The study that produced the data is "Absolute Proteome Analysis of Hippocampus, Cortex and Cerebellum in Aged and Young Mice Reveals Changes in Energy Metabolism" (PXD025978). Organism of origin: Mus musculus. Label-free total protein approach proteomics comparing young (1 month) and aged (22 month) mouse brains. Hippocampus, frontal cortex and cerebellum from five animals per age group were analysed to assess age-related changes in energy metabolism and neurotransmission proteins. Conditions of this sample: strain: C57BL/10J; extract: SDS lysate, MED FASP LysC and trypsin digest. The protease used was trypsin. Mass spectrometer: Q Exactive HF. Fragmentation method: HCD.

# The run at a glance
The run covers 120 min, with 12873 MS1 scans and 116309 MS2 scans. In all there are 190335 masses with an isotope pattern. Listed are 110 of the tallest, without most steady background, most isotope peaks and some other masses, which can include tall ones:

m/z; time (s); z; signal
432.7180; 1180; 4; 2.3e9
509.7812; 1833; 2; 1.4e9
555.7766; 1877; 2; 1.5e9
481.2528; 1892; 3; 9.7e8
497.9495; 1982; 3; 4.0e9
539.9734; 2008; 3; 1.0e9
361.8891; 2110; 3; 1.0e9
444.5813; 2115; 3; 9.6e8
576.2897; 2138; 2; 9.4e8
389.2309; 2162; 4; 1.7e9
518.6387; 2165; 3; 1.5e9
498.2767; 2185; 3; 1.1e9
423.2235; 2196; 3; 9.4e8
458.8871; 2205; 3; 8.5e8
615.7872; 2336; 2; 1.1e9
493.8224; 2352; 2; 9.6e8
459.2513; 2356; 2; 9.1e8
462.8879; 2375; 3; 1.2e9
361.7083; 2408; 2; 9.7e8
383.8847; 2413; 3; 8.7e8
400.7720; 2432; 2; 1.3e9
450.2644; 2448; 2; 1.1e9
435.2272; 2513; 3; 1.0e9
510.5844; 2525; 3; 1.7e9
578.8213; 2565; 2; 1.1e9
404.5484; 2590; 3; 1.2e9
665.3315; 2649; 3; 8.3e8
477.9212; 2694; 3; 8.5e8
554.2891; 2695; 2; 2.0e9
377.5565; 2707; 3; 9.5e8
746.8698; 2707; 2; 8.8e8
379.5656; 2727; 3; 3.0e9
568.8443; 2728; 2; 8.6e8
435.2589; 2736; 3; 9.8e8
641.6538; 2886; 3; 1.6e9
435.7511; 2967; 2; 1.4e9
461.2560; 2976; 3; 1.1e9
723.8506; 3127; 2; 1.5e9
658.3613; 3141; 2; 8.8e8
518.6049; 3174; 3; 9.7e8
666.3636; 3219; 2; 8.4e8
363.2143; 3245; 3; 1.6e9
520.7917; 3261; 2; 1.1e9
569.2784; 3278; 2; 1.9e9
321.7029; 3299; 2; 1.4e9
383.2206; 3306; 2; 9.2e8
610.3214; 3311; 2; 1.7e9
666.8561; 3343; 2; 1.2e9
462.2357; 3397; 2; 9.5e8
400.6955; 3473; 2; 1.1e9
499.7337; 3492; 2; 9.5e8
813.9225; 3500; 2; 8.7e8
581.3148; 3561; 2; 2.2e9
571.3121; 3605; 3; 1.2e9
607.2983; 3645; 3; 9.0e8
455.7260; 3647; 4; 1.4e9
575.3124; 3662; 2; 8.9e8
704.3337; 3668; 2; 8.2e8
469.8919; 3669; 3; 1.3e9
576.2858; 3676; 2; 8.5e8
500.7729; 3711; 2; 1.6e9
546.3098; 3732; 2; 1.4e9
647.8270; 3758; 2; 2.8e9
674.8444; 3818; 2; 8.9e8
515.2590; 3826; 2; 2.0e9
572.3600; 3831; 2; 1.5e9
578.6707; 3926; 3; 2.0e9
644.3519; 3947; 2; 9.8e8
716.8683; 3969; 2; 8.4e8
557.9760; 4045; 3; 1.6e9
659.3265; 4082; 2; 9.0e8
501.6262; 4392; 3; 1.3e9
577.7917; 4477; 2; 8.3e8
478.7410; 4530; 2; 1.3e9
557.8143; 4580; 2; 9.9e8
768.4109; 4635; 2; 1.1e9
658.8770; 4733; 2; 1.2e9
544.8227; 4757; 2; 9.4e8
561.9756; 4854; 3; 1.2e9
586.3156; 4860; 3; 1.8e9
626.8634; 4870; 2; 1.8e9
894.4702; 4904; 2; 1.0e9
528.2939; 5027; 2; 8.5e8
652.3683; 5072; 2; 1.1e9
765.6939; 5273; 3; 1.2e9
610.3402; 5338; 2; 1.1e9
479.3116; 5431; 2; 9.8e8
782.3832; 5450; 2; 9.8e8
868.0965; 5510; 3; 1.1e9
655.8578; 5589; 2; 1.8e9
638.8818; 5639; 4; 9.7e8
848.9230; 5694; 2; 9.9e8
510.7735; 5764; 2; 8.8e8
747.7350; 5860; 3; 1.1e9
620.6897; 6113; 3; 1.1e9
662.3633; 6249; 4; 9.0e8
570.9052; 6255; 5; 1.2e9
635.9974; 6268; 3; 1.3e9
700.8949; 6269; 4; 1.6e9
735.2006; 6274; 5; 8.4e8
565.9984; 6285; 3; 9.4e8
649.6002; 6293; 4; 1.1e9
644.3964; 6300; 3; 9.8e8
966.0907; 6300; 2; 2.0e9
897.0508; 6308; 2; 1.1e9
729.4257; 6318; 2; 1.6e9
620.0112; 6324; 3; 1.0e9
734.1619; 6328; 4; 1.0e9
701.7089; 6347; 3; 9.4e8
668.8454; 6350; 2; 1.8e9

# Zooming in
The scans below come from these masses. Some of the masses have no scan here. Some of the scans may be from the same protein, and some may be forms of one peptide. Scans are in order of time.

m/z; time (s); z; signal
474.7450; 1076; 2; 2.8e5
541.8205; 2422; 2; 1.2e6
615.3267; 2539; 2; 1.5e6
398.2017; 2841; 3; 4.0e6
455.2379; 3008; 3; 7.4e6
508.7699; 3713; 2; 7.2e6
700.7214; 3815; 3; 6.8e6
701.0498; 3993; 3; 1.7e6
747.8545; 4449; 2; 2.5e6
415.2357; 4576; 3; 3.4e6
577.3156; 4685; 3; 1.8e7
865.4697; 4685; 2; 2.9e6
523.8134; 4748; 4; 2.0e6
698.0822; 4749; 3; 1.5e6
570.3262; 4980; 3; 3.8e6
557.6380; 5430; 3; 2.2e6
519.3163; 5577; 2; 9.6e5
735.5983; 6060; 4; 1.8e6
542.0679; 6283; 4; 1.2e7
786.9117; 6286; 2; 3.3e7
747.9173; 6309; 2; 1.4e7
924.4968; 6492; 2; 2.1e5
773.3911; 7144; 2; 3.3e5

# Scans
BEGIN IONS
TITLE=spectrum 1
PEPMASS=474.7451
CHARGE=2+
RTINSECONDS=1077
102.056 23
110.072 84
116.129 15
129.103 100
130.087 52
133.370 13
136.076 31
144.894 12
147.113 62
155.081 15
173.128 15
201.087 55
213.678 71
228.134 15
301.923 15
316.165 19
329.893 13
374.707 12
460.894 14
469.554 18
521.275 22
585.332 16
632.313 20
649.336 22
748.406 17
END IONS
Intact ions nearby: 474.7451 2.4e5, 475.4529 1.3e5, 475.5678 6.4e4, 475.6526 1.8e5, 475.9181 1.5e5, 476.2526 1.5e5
Call: not identified

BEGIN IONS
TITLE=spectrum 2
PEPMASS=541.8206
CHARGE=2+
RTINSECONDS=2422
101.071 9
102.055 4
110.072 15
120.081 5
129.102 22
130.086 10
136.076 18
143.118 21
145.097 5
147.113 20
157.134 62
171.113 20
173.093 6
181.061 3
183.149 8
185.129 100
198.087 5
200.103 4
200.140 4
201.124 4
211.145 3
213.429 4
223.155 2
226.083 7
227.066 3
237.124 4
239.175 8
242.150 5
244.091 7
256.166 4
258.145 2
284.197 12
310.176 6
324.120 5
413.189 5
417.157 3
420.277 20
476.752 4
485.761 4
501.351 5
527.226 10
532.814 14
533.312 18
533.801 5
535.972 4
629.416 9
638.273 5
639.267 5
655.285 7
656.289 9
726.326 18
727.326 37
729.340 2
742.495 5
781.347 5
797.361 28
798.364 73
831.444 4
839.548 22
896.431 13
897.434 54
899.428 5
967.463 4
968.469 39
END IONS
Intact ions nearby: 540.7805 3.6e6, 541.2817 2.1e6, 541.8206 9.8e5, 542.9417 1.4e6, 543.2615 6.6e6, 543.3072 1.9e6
Call: QDPLQVRVK
Estimated probability: 0.99
Source protein: Proton-coupled zinc antiporter SLC30A9, mitochondrial (Slc30a9, Q5IRJ6)
Marked peaks: y7 = 839.548, y1-H2O = 129.102, y7++ = 420.277, y1 = 147.113, precursor-NH3++ = 533.312, precursor-H2O++ = 532.814, y1-NH3 = 130.086, y5 = 629.416, a1 = 101.071, b2 = 244.091, b2-H2O = 226.083, b3-NH3 = 324.120, y4 = 501.351, y6 = 742.495, b2-NH3 = 227.066
Apparently also in the isolation window: IAVAAQNCYK, 2+, precursor 540.78. Ions: b2 = 185.129, b3 = 284.197, y2 = 310.176, y3 = 413.189, y4 = 527.226, y5 = 655.285, y6 = 726.326, y7 = 797.361, y8 = 896.431, y9 = 967.463

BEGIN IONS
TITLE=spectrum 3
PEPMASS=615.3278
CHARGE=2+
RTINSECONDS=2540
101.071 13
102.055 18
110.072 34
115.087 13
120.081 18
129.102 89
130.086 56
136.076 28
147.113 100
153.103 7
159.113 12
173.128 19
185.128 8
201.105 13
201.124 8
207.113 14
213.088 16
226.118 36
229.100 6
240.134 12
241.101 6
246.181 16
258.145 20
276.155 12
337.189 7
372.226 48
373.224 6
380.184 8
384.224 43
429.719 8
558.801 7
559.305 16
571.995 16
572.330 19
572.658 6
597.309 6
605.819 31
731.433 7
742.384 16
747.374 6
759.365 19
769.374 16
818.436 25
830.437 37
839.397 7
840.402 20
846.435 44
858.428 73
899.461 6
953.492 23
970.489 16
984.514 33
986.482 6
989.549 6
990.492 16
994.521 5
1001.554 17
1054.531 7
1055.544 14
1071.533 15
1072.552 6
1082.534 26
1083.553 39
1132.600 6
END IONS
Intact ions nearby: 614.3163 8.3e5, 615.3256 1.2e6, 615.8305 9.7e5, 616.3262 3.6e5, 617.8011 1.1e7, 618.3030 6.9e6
Call: not identified

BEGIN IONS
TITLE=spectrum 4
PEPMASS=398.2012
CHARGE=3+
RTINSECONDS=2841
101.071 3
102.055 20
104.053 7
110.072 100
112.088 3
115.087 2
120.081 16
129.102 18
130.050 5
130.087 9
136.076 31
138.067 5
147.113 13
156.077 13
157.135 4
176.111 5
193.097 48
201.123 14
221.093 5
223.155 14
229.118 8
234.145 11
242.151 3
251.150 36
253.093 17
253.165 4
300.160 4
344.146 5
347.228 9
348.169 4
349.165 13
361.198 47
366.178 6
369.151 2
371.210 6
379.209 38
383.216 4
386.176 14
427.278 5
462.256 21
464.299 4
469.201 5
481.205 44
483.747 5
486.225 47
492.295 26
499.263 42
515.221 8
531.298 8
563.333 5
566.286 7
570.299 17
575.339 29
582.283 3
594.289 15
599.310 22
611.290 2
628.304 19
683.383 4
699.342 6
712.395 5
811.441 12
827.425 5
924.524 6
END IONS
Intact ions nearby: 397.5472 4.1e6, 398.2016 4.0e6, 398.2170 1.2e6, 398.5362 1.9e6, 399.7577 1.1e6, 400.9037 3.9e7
Call: HDLDLICRAH
Estimated probability: 0.99
Source protein: Serine/threonine-protein phosphatase PP1-alpha catalytic subunit (Ppp1ca, P62137) (or a close relative)
Marked peaks: Imm-H = 110.072, y4 = 486.225, b4 = 481.205, y5 = 599.310, b2 = 253.093, b5 = 594.289, y1 = 156.077, b3 = 366.178, b8++ = 483.747, y4-NH3 = 469.201, y1-H2O = 138.067, y6 = 712.395, int DLD = 344.146, y7 = 827.425, b3-H2O = 348.169, y5++ = 300.160, y3 = 383.216, Imm-R-NH3 = 112.088, y5-NH3 = 582.283

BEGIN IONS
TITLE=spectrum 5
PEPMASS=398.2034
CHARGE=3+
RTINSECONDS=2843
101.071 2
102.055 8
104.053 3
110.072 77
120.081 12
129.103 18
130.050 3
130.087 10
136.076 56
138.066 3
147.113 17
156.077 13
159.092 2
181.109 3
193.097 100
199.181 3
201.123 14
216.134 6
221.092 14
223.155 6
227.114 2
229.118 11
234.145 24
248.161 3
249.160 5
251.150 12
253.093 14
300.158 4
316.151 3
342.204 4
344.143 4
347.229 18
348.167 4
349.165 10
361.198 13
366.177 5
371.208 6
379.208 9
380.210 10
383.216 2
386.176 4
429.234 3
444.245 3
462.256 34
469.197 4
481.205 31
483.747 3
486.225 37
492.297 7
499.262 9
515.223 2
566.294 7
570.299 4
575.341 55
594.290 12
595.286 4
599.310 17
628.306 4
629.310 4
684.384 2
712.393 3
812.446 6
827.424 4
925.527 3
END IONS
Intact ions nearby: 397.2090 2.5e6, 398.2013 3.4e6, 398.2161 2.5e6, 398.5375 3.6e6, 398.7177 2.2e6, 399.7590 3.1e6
Same precursor as scan 4 and at about the same time. Recurring here: scan 4's b8++, y1, y3, y4, y5, y5++, y6 and y7.
Call: HDLDLICRAH
Estimated probability: 0.99
Source protein: Serine/threonine-protein phosphatase PP1-alpha catalytic subunit (Ppp1ca, P62137) (or a close relative)
Marked peaks: Imm-H = 110.072, y4 = 486.225, b4 = 481.205, y5 = 599.310, b2 = 253.093, y1 = 156.077, b5 = 594.290, a5 = 566.294, b3 = 366.177, int LDL = 342.204, int DLD = 344.143, y5++ = 300.158, y4-NH3 = 469.197, y7 = 827.424, b3-H2O = 348.167, y6 = 712.393, b8++ = 483.747, y1-H2O = 138.066, y2 = 227.114, y3 = 383.216

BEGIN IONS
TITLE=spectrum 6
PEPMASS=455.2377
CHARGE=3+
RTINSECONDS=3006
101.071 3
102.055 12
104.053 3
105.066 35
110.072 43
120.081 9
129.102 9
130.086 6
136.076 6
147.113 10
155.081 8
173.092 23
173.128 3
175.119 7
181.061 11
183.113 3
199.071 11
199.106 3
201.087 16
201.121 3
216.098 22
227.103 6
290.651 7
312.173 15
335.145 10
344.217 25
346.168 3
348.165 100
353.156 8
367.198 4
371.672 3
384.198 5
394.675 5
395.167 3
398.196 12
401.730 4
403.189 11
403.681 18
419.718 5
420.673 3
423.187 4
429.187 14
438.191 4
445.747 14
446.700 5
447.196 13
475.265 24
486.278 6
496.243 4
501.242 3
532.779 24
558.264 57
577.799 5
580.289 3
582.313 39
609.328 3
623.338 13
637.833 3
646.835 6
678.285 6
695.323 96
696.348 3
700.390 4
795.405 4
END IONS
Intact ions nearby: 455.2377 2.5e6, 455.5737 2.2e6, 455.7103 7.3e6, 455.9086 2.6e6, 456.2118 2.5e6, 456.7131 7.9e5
Call: AEVDFDGRVVTR
Estimated probability: 0.99
Source protein: Proton-coupled zinc antiporter SLC30A9, mitochondrial (Slc30a9, Q5IRJ6)
Marked peaks: y10++ = 582.313, y6++ = 344.217, y9++ = 532.779, y8++ = 475.265, a2 = 173.092, b2 = 201.087, Imm-E = 102.055, Imm-F = 120.081, y1 = 175.119, y11++ = 646.835, y7++ = 401.730, y11-H2O++ = 637.833

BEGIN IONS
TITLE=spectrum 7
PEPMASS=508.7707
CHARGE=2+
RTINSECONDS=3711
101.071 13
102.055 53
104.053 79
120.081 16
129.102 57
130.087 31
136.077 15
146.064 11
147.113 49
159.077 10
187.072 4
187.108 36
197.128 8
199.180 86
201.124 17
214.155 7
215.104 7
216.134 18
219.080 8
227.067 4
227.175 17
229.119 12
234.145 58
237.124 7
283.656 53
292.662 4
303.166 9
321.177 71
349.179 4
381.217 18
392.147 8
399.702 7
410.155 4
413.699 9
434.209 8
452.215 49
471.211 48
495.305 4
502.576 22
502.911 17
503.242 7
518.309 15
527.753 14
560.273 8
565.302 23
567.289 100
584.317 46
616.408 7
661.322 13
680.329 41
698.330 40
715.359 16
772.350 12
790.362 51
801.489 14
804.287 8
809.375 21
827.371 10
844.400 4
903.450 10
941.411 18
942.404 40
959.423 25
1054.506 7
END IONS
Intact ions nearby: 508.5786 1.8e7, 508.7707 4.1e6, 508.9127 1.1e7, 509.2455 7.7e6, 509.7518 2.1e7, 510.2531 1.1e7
Call: unidentified

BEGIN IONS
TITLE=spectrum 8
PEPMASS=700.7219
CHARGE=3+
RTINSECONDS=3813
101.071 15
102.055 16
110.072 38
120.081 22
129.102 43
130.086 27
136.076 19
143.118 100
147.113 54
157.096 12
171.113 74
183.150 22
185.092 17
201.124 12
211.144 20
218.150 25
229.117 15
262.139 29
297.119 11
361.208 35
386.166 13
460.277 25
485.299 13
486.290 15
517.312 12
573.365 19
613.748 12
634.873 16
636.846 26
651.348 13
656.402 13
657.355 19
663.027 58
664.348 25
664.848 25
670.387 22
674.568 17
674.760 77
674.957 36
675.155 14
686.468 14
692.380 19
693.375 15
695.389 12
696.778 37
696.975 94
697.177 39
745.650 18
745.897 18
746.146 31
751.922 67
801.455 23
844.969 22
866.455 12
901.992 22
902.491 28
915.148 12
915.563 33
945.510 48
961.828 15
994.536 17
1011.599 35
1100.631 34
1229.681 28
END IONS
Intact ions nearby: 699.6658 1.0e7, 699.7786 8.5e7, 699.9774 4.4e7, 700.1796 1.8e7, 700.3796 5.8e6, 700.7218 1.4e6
Call: LPSNSVYAGTVPSRVPASVAK
Estimated probability: 0.99
Source protein: Mitochondrial antiviral-signaling protein (Mavs, Q8VCF0)
Marked peaks: y15++ = 751.922, y20+++ = 663.027, y1 = 147.113, y19++ = 945.510, y1-H2O = 129.102, y10 = 1011.599, y18++ iso1 = 902.491, y1-NH3 = 130.086, y2 = 218.150, y16++ = 801.455, a2 = 183.150, y18++ = 901.992, y14++ = 670.387, y17++ = 844.969, b2 = 211.144, Imm-Y = 136.076, y13++ = 634.873, int PSNS = 386.166, y2-NH3 = 201.124

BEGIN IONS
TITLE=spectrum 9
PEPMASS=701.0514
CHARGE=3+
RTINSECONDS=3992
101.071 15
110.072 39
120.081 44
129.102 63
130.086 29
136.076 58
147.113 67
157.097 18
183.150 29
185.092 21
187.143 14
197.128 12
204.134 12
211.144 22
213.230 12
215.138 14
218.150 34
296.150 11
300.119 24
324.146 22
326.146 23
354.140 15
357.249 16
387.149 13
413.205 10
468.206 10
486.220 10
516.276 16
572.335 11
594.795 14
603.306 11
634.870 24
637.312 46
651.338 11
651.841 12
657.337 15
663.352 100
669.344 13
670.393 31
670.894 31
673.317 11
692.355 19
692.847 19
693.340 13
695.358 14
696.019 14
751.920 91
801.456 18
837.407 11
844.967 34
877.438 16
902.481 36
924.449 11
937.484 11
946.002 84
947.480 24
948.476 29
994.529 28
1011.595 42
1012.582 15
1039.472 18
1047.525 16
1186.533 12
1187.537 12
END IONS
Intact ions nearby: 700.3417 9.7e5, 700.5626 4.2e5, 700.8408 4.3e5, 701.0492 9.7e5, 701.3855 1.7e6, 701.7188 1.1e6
Relative to scan 8, this peptide measures about 0.99 Da heavier. The peaks in common include that scan's y1, y2, y10, y13++, y14++, y15++, y16++ and y17++. Moved by the same mass, divided by the ion's charge: that scan's y18++ to 902.481, y19++ to 946.002, y20+++ to 663.352.
Call: LPSN(+0.98)SVYAGTVPSRVPASVAK
Estimated probability: 0.99
Source protein: Mitochondrial antiviral-signaling protein (Mavs, Q8VCF0)
Marked peaks: y20+++ = 663.352, y15++ = 751.920, y19++ = 946.002, y1 = 147.113, y1-H2O = 129.102, Imm-Y = 136.076, y10 = 1011.595, y18++ = 902.481, y2 = 218.150, y17++ = 844.967, y14++ iso1 = 670.894, y14++ = 670.393, a2 = 183.150, y1-NH3 = 130.086, y20++ = 994.529, y13++ = 634.870, int PSN(+0.98) = 300.119, b2 = 211.144, int PS = 185.092, y16++ = 801.456, int PS-CO = 157.097, int PSN(+0.98)S = 387.149, int VP = 197.128, y19-NH3++ = 937.484, y6 = 572.335, b4 = 413.205, int PSN(+0.98)SV = 486.220

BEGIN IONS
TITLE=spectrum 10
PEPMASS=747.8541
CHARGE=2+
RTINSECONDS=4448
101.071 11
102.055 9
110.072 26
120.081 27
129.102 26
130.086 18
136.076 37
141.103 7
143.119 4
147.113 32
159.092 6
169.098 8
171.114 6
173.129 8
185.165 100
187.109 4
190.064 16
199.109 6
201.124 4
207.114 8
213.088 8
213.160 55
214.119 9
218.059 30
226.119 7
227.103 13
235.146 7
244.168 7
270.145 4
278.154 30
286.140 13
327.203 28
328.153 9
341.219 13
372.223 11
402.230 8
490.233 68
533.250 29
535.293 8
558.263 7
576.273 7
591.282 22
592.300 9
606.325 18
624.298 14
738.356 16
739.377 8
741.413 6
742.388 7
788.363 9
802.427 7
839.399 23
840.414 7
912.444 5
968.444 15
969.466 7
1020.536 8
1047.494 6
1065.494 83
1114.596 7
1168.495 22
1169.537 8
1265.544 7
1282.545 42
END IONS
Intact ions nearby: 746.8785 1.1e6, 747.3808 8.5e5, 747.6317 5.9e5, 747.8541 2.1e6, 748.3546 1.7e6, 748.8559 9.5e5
Call: LVNCPETFTPDMK
Estimated probability: 0.99
Source protein: Pyruvate dehydrogenase phosphatase regulatory subunit, mitochondrial (Pdpr, Q7TSQ8)
Marked peaks: a2 = 185.165, y9 = 1065.494, y4 = 490.233, b2 = 213.160, y11 = 1282.545, y1 = 147.113, int NC = 218.059, y2 = 278.154, y9++ = 533.250, b3 = 327.203, Imm-F = 120.081, y1-H2O = 129.102, y7 = 839.399, y5 = 591.282, y10 = 1168.495, y1-NH3 = 130.086, int NC-CO = 190.064, y6 = 738.356, y8 = 968.444, int PE = 227.103, int VN = 214.119, int PET = 328.153, Imm-E = 102.055, int PD = 213.088, int TP = 199.109, int TP-CO = 171.114

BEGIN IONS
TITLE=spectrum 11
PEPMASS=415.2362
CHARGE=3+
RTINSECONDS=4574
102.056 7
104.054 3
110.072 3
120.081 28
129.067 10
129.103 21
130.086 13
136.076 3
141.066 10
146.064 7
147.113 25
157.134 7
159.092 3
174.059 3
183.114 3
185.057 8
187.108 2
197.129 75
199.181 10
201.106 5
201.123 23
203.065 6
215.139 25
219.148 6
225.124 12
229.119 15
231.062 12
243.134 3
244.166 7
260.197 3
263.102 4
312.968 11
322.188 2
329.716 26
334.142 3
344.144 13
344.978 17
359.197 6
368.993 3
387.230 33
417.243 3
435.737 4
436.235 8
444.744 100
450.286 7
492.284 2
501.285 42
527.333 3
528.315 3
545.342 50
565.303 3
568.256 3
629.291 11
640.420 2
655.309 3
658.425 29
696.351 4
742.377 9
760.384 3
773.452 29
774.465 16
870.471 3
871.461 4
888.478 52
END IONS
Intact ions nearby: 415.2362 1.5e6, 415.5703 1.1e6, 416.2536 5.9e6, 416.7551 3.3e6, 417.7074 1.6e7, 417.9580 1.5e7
Call: ELIDDIERLK
Estimated probability: 0.99
Source protein: Cytohesin-3 (Cyth3, O08967)
Marked peaks: y7++ = 444.744, y7 = 888.478, y4 = 545.342, y8++ = 501.285, y6++ = 387.230, y6 = 773.452, y5 = 658.425, y5++ = 329.716, y1 = 147.113, a2 = 215.139, int ID-CO = 201.123, y1-H2O = 129.103, int ID = 229.119, int IDD = 344.144, y1-NH3 = 130.086, int DD = 231.062, b2-H2O = 225.124, a1 = 102.056, int DD-CO = 203.065, y7-H2O++ = 435.737, y7-NH3 = 871.461, y7-H2O = 870.471, y2 = 260.197, b5-H2O = 568.256, y4-H2O = 527.333, b2 = 243.134, y4-NH3 = 528.315, y8-H2O++ = 492.284, y5-H2O = 640.420

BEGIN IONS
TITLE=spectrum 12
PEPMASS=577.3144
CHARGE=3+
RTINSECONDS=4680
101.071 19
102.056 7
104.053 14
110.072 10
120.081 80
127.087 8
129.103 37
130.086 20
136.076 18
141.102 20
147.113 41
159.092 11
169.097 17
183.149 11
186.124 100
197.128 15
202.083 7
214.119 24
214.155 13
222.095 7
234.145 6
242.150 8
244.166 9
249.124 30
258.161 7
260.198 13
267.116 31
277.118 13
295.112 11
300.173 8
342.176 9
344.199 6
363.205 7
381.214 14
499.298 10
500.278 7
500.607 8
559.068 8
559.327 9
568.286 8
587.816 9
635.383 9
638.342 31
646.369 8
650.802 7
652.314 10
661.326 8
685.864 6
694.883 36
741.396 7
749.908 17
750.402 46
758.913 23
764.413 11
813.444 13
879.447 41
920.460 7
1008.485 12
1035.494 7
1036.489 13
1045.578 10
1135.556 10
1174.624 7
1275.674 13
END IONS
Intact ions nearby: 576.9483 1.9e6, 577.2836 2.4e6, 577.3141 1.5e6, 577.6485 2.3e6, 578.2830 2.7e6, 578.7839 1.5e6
Call: NVQLTENEIRGLCLK
Estimated probability: 0.99
Source protein: Serine/threonine-protein phosphatase PP1-alpha catalytic subunit (Ppp1ca, P62137)
Marked peaks: a2 = 186.124, y13-NH3++ = 750.402, y1 = 147.113, y1-H2O = 129.103, y12++ = 694.883, y11++ = 638.342, b2 = 214.119, y13++ = 758.913, y1-NH3 = 130.086, Imm-Q = 101.071, y13-H2O++ = 749.908, y2 = 260.198, y11 = 1275.674, y9 = 1045.578, b3 = 342.176, y10++ = 587.816, Imm-E = 102.056, y3 = 363.205, y10 = 1174.624

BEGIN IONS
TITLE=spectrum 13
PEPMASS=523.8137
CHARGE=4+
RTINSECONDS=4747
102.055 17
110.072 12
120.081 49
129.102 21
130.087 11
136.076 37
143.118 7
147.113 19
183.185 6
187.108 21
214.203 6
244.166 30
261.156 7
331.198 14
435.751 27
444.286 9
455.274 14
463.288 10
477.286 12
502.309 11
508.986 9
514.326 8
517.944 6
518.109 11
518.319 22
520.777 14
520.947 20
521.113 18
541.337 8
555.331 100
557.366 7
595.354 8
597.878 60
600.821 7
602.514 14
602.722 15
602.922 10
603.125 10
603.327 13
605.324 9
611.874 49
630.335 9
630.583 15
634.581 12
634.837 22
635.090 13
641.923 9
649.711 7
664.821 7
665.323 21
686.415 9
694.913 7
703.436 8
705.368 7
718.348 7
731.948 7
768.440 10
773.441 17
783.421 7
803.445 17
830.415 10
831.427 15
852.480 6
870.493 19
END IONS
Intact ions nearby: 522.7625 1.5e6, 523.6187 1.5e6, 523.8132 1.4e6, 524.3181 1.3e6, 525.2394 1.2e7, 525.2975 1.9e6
Call: RINSRLNVVGIPSEIISPK
Estimated probability: 0.99
Source protein: Pyruvate dehydrogenase phosphatase regulatory subunit, mitochondrial (Pdpr, Q7TSQ8)
Marked peaks: b10++ = 555.331, b11++ = 611.874, y2 = 244.166, y8++ = 435.751, y1-H2O = 129.102, y1 = 147.113, y8 = 870.493, Imm-E = 102.055, y7 = 773.441, y3 = 331.198, b8++ = 477.286, y1-NH3 = 130.087, b14++ = 768.440, y4 = 444.286, y6 = 686.415, y5 = 557.366, b13-H2O++ = 694.913, y8-H2O = 852.480

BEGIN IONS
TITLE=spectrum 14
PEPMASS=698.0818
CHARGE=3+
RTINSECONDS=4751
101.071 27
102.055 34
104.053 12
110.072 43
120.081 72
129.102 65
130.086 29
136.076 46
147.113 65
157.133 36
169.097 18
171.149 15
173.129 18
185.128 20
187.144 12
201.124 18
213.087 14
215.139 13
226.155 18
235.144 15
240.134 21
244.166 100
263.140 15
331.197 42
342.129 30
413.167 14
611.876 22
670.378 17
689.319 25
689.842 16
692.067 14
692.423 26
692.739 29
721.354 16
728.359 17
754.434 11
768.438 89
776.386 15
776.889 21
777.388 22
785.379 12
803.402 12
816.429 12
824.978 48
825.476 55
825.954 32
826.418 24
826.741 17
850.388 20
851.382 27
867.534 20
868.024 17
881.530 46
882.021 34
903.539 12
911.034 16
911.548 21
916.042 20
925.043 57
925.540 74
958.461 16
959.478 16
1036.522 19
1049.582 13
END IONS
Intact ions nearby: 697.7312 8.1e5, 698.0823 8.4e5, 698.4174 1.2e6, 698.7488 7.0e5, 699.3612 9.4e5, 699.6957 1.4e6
Same neutral mass as scan 13, in a different charge state and at about the same time. Shared peaks include scan 13's b11++, b14++, y1, y2 and y3.
Call: RINSRLNVVGIPSEIISPK
Estimated probability: 0.90
Source protein: Pyruvate dehydrogenase phosphatase regulatory subunit, mitochondrial (Pdpr, Q7TSQ8)
Marked peaks: y2 = 244.166, b14++ = 768.438, b17++ iso1 = 925.540, y1 = 147.113, y1-H2O = 129.102, b17++ = 925.043, b15++ iso1 = 825.476, b15++ = 824.978, b16++ = 881.530, y3 = 331.197, Imm-E = 102.055, y1-NH3 = 130.086, b11++ = 611.876, b17-H2O++ = 916.042, y2-H2O = 226.155, precursor-H2O+++ = 692.067

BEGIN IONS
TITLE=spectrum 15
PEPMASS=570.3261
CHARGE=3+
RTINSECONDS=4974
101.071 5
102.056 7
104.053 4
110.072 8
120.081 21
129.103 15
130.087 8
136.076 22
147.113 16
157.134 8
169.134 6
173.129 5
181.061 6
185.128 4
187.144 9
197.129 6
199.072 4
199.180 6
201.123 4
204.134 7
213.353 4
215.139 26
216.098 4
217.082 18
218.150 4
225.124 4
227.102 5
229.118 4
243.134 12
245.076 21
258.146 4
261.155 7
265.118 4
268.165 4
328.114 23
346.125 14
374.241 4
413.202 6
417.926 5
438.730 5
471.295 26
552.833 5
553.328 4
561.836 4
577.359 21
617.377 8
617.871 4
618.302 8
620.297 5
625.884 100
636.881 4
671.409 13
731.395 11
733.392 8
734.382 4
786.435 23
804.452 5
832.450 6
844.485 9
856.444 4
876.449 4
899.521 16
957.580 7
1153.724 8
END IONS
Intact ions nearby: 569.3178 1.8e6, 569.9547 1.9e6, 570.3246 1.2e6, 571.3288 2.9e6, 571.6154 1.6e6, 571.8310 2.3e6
Call: DETIPPVSLLRNQVK
Estimated probability: 0.99
Source protein: Acyl-coenzyme A thioesterase 2, mitochondrial (Acot2, Q9QYR9)
Marked peaks: y11++ = 625.884, b3-H2O = 328.114, y10++ = 577.359, b2 = 245.076, a2 = 217.082, y1 = 147.113, y1-H2O = 129.103, b3 = 346.125, y1-NH3 = 130.087, y11-NH3++ = 617.377, Imm-E = 102.056, y8 = 957.580, Imm-Q = 101.071, y3 = 374.241, b7-H2O = 734.382

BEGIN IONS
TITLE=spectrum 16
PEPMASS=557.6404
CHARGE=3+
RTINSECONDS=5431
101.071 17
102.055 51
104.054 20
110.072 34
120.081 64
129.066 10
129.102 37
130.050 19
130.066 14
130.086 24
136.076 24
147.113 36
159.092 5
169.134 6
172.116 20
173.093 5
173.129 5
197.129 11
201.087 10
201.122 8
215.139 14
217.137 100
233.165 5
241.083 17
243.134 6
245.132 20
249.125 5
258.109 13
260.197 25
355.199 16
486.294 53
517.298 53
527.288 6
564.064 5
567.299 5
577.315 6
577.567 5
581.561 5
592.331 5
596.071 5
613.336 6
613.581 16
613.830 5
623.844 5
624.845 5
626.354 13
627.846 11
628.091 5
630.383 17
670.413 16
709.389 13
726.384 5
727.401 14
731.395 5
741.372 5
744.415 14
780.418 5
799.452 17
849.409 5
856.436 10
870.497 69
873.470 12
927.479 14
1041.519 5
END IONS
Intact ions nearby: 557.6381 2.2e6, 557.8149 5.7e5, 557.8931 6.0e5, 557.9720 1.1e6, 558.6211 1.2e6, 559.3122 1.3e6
Call: VPSLTQTAENIGAELK
Estimated probability: 0.99
Source protein: a variant or close relative of Proton-coupled zinc antiporter SLC30A9, mitochondrial (Slc30a9, Q5IRJ6)
Marked peaks: y5 = 517.298, Imm-E = 102.055, y1-H2O = 129.102, y1 = 147.113, y2 = 260.197, y1-NH3 = 130.086, Imm-Q = 101.071, y6 = 630.383, b7 = 727.401, b9 = 927.479, b7-H2O = 709.389, int GAE = 258.109, b6 = 626.354, y8 = 873.470, b2 = 197.129, y8-NH3 = 856.436, a2 = 169.134, b10 = 1041.519, b8-H2O = 780.418

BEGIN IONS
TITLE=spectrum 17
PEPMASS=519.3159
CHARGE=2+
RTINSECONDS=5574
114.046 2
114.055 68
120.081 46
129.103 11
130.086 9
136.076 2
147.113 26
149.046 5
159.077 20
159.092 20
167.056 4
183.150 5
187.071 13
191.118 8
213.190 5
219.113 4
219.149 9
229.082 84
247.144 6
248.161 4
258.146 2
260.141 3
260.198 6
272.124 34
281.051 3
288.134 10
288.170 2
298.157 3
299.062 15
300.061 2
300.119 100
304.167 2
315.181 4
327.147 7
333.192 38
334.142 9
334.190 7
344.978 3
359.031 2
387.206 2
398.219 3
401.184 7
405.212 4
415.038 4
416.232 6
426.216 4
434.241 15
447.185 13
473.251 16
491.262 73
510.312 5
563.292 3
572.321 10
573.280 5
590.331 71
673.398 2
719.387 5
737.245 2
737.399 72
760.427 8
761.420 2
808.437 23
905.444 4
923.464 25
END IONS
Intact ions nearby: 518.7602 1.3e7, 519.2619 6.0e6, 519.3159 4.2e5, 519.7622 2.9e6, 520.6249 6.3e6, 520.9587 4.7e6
Call: unassigned

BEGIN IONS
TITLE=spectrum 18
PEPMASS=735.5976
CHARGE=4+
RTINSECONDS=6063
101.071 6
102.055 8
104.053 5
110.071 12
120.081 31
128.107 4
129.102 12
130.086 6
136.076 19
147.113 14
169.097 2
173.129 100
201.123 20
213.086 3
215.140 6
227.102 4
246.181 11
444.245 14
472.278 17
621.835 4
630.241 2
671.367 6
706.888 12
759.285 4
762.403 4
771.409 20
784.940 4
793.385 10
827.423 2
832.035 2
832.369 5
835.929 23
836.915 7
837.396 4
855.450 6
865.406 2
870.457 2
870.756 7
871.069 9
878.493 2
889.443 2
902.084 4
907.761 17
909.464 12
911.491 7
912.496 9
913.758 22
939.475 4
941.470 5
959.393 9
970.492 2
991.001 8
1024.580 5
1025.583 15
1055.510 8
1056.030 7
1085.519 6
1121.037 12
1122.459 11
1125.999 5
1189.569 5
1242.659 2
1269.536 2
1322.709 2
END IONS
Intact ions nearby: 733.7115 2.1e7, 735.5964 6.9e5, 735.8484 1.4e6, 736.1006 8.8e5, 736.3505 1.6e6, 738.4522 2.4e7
Call: SIETMHMEYFEEAVNYLRSHPEVK
Estimated probability: 0.99
Source protein: Acyl-coenzyme A thioesterase 2, mitochondrial (Acot2, Q9QYR9)
Marked peaks: a2 = 173.129, Imm-F = 120.081, y14++ = 835.929, y22+++ = 913.758, y13++ = 771.409, b2 = 201.123, Imm-Y = 136.076, y4 = 472.278, y1 = 147.113, y12++ = 706.888, y18++ = 1121.037, y1-H2O = 129.102, Imm-H = 110.071, y15++ = 909.464, b9 = 1122.459, y2 = 246.181, y19+++ = 793.385, b8 = 959.393, y17++ = 1055.510, y16++ = 991.001, Imm-E = 102.055, y1-NH3 = 130.086, y11++ = 671.367, y19++ = 1189.569, Imm-M = 104.053, y10++ = 621.835, y13-H2O++ = 762.403, int PE = 227.102, y14-NH3++ = 827.423, y10 = 1242.659, b10 = 1269.536

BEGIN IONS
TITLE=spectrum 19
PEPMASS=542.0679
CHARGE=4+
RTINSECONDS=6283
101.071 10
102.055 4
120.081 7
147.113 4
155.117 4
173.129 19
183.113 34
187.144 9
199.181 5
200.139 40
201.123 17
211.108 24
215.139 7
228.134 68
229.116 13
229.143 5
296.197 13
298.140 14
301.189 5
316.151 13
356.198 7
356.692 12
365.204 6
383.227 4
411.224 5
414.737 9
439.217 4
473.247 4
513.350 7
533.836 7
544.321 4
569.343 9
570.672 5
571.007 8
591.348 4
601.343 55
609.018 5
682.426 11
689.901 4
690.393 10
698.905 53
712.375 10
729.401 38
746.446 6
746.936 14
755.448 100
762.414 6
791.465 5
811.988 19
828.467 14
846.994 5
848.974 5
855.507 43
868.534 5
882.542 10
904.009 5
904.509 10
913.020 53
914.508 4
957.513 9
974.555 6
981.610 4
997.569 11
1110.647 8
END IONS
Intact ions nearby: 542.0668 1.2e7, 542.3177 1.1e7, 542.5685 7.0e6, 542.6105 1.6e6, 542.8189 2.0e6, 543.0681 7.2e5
Call: LNLDSIIGRLLEVQGSRPGK
Estimated probability: 0.99
Source protein: Serine/threonine-protein phosphatase PP1-alpha catalytic subunit (Ppp1ca, P62137)
Marked peaks: y14++ = 755.448, b2 = 228.134, y6 = 601.343, y17++ = 913.020, y13++ = 698.905, y16++ = 855.507, a2 = 200.139, y7 = 729.401, int SI-H2O = 183.113, b2-NH3 = 211.108, int SI-CO = 173.129, y15++ = 811.988, int SI = 201.123, y14-NH3++ = 746.936, int LDS-H2O = 298.140, y8 = 828.467, int LD = 229.116, int LDS = 316.151, y7-NH3++ = 356.692, y17-NH3++ = 904.509, y7-NH3 = 712.375, y13-NH3++ = 690.393, Imm-Q = 101.071, y9 = 957.513, y8++ = 414.737, y16+++ iso1 = 571.007, y7-H2O++ = 356.198, y7++ = 365.204, y14-H2O++ = 746.446, y16-NH3++ = 846.994, y17+++ = 609.018, y16+++ = 570.672, y17-H2O++ = 904.009, y3 = 301.189, Imm-E = 102.055, b4-NH3 = 439.217, y5 = 544.321, y1 = 147.113, y13-H2O++ = 689.901

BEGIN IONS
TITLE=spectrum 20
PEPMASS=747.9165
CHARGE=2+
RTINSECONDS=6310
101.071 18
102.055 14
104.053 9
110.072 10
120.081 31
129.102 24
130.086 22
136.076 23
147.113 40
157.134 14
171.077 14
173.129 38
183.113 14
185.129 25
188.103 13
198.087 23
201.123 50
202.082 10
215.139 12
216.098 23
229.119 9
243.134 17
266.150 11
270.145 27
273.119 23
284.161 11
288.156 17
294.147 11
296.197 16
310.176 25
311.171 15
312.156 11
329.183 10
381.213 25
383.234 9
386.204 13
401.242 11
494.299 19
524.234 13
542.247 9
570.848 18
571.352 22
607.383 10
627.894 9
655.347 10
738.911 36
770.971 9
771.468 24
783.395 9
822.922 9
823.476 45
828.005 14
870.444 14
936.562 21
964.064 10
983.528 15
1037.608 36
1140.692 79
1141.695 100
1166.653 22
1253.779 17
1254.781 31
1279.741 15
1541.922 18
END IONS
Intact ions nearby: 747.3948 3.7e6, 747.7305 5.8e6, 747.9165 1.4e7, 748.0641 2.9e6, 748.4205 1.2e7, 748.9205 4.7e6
Call: QSLETICLLLAYK
Estimated probability: 0.99
Source protein: Serine/threonine-protein phosphatase PP1-alpha catalytic subunit (Ppp1ca, P62137) (or a close relative)
Marked peaks: y7 = 823.476, y1 = 147.113, y9 = 1037.608, precursor-H2O++ = 738.911, y3 = 381.213, y2 = 310.176, y1-H2O = 129.102, Imm-Y = 136.076, b2-H2O = 198.087, b2 = 216.098, y10 = 1166.653, y1-NH3 = 130.086, y8 = 936.562, y4 = 494.299, a1 = 101.071, b9-H2O = 983.528, b3-H2O = 311.171, y11 = 1279.741, b8-H2O = 870.444, Imm-E = 102.055, a2 = 188.103, b3-NH3 = 312.156, y5 = 607.383, b3 = 329.183, b5-NH3 = 542.247

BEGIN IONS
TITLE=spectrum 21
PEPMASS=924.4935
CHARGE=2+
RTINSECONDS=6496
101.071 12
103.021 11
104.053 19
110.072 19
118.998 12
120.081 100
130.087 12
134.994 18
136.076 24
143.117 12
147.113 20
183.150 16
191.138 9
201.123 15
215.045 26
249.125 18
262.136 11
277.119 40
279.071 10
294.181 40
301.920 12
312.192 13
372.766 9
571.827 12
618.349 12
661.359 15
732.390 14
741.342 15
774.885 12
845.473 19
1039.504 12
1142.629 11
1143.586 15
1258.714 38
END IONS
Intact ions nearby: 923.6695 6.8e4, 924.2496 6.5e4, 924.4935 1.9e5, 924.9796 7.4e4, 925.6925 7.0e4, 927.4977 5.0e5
Call: none found

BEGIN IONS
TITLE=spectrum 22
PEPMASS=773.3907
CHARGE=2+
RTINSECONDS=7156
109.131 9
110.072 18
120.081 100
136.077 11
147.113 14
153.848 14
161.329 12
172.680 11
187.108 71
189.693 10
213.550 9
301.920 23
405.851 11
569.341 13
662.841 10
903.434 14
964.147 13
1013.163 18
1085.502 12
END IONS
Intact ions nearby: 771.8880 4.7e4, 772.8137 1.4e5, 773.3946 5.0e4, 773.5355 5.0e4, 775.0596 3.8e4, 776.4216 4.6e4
Call: none found

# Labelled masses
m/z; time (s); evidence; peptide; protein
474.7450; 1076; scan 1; unknown; -
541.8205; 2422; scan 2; QDPLQVRVK; Slc30a9
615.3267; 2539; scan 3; unknown; -
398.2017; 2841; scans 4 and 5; HDLDLICRAH; Ppp1ca (or a close relative)
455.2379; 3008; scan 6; AEVDFDGRVVTR; Slc30a9
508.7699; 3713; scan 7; unknown; -
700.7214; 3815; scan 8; LPSNSVYAGTVPSRVPASVAK; Mavs
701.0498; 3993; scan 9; LPSN(+0.98)SVYAGTVPSRVPASVAK; Mavs
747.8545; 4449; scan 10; LVNCPETFTPDMK; Pdpr
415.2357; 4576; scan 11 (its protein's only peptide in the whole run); ELIDDIERLK; Cyth3 (rests on one peptide)
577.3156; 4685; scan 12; NVQLTENEIRGLCLK; Ppp1ca
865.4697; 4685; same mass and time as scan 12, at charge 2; NVQLTENEIRGLCLK; Ppp1ca
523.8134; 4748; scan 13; RINSRLNVVGIPSEIISPK; Pdpr
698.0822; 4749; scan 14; RINSRLNVVGIPSEIISPK; Pdpr
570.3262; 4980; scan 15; DETIPPVSLLRNQVK; Acot2
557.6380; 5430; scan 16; VPSLTQTAENIGAELK; a variant or close relative of Slc30a9
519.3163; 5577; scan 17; unknown; -
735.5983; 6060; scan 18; SIETMHMEYFEEAVNYLRSHPEVK; Acot2
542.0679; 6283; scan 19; LNLDSIIGRLLEVQGSRPGK; Ppp1ca
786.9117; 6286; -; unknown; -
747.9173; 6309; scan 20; QSLETICLLLAYK; Ppp1ca (or a close relative)
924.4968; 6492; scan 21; unknown; -
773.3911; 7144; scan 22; unknown; -

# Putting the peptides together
- Scans 2, 6 and 16: 3 peptides of Proton-coupled zinc antiporter SLC30A9, mitochondrial (Slc30a9, Q5IRJ6) or of its close relatives.
- Scans 4, 5, 12, 19 and 20: 4 peptides of Serine/threonine-protein phosphatase PP1-alpha catalytic subunit (Ppp1ca, P62137). These scans cover residues 7-41, 99-111 and 239-248 of its 330 residues. 2 of the peptides could also come from a close relative.
- Scans 10, 13 and 14: 2 peptides of Pyruvate dehydrogenase phosphatase regulatory subunit, mitochondrial (Pdpr, Q7TSQ8). These scans cover residues 141-159 and 353-365 of its 878 residues.
- Scans 15 and 18: 2 peptides of Acyl-coenzyme A thioesterase 2, mitochondrial (Acot2, Q9QYR9). These scans cover residues 240-263 and 310-324 of its 453 residues.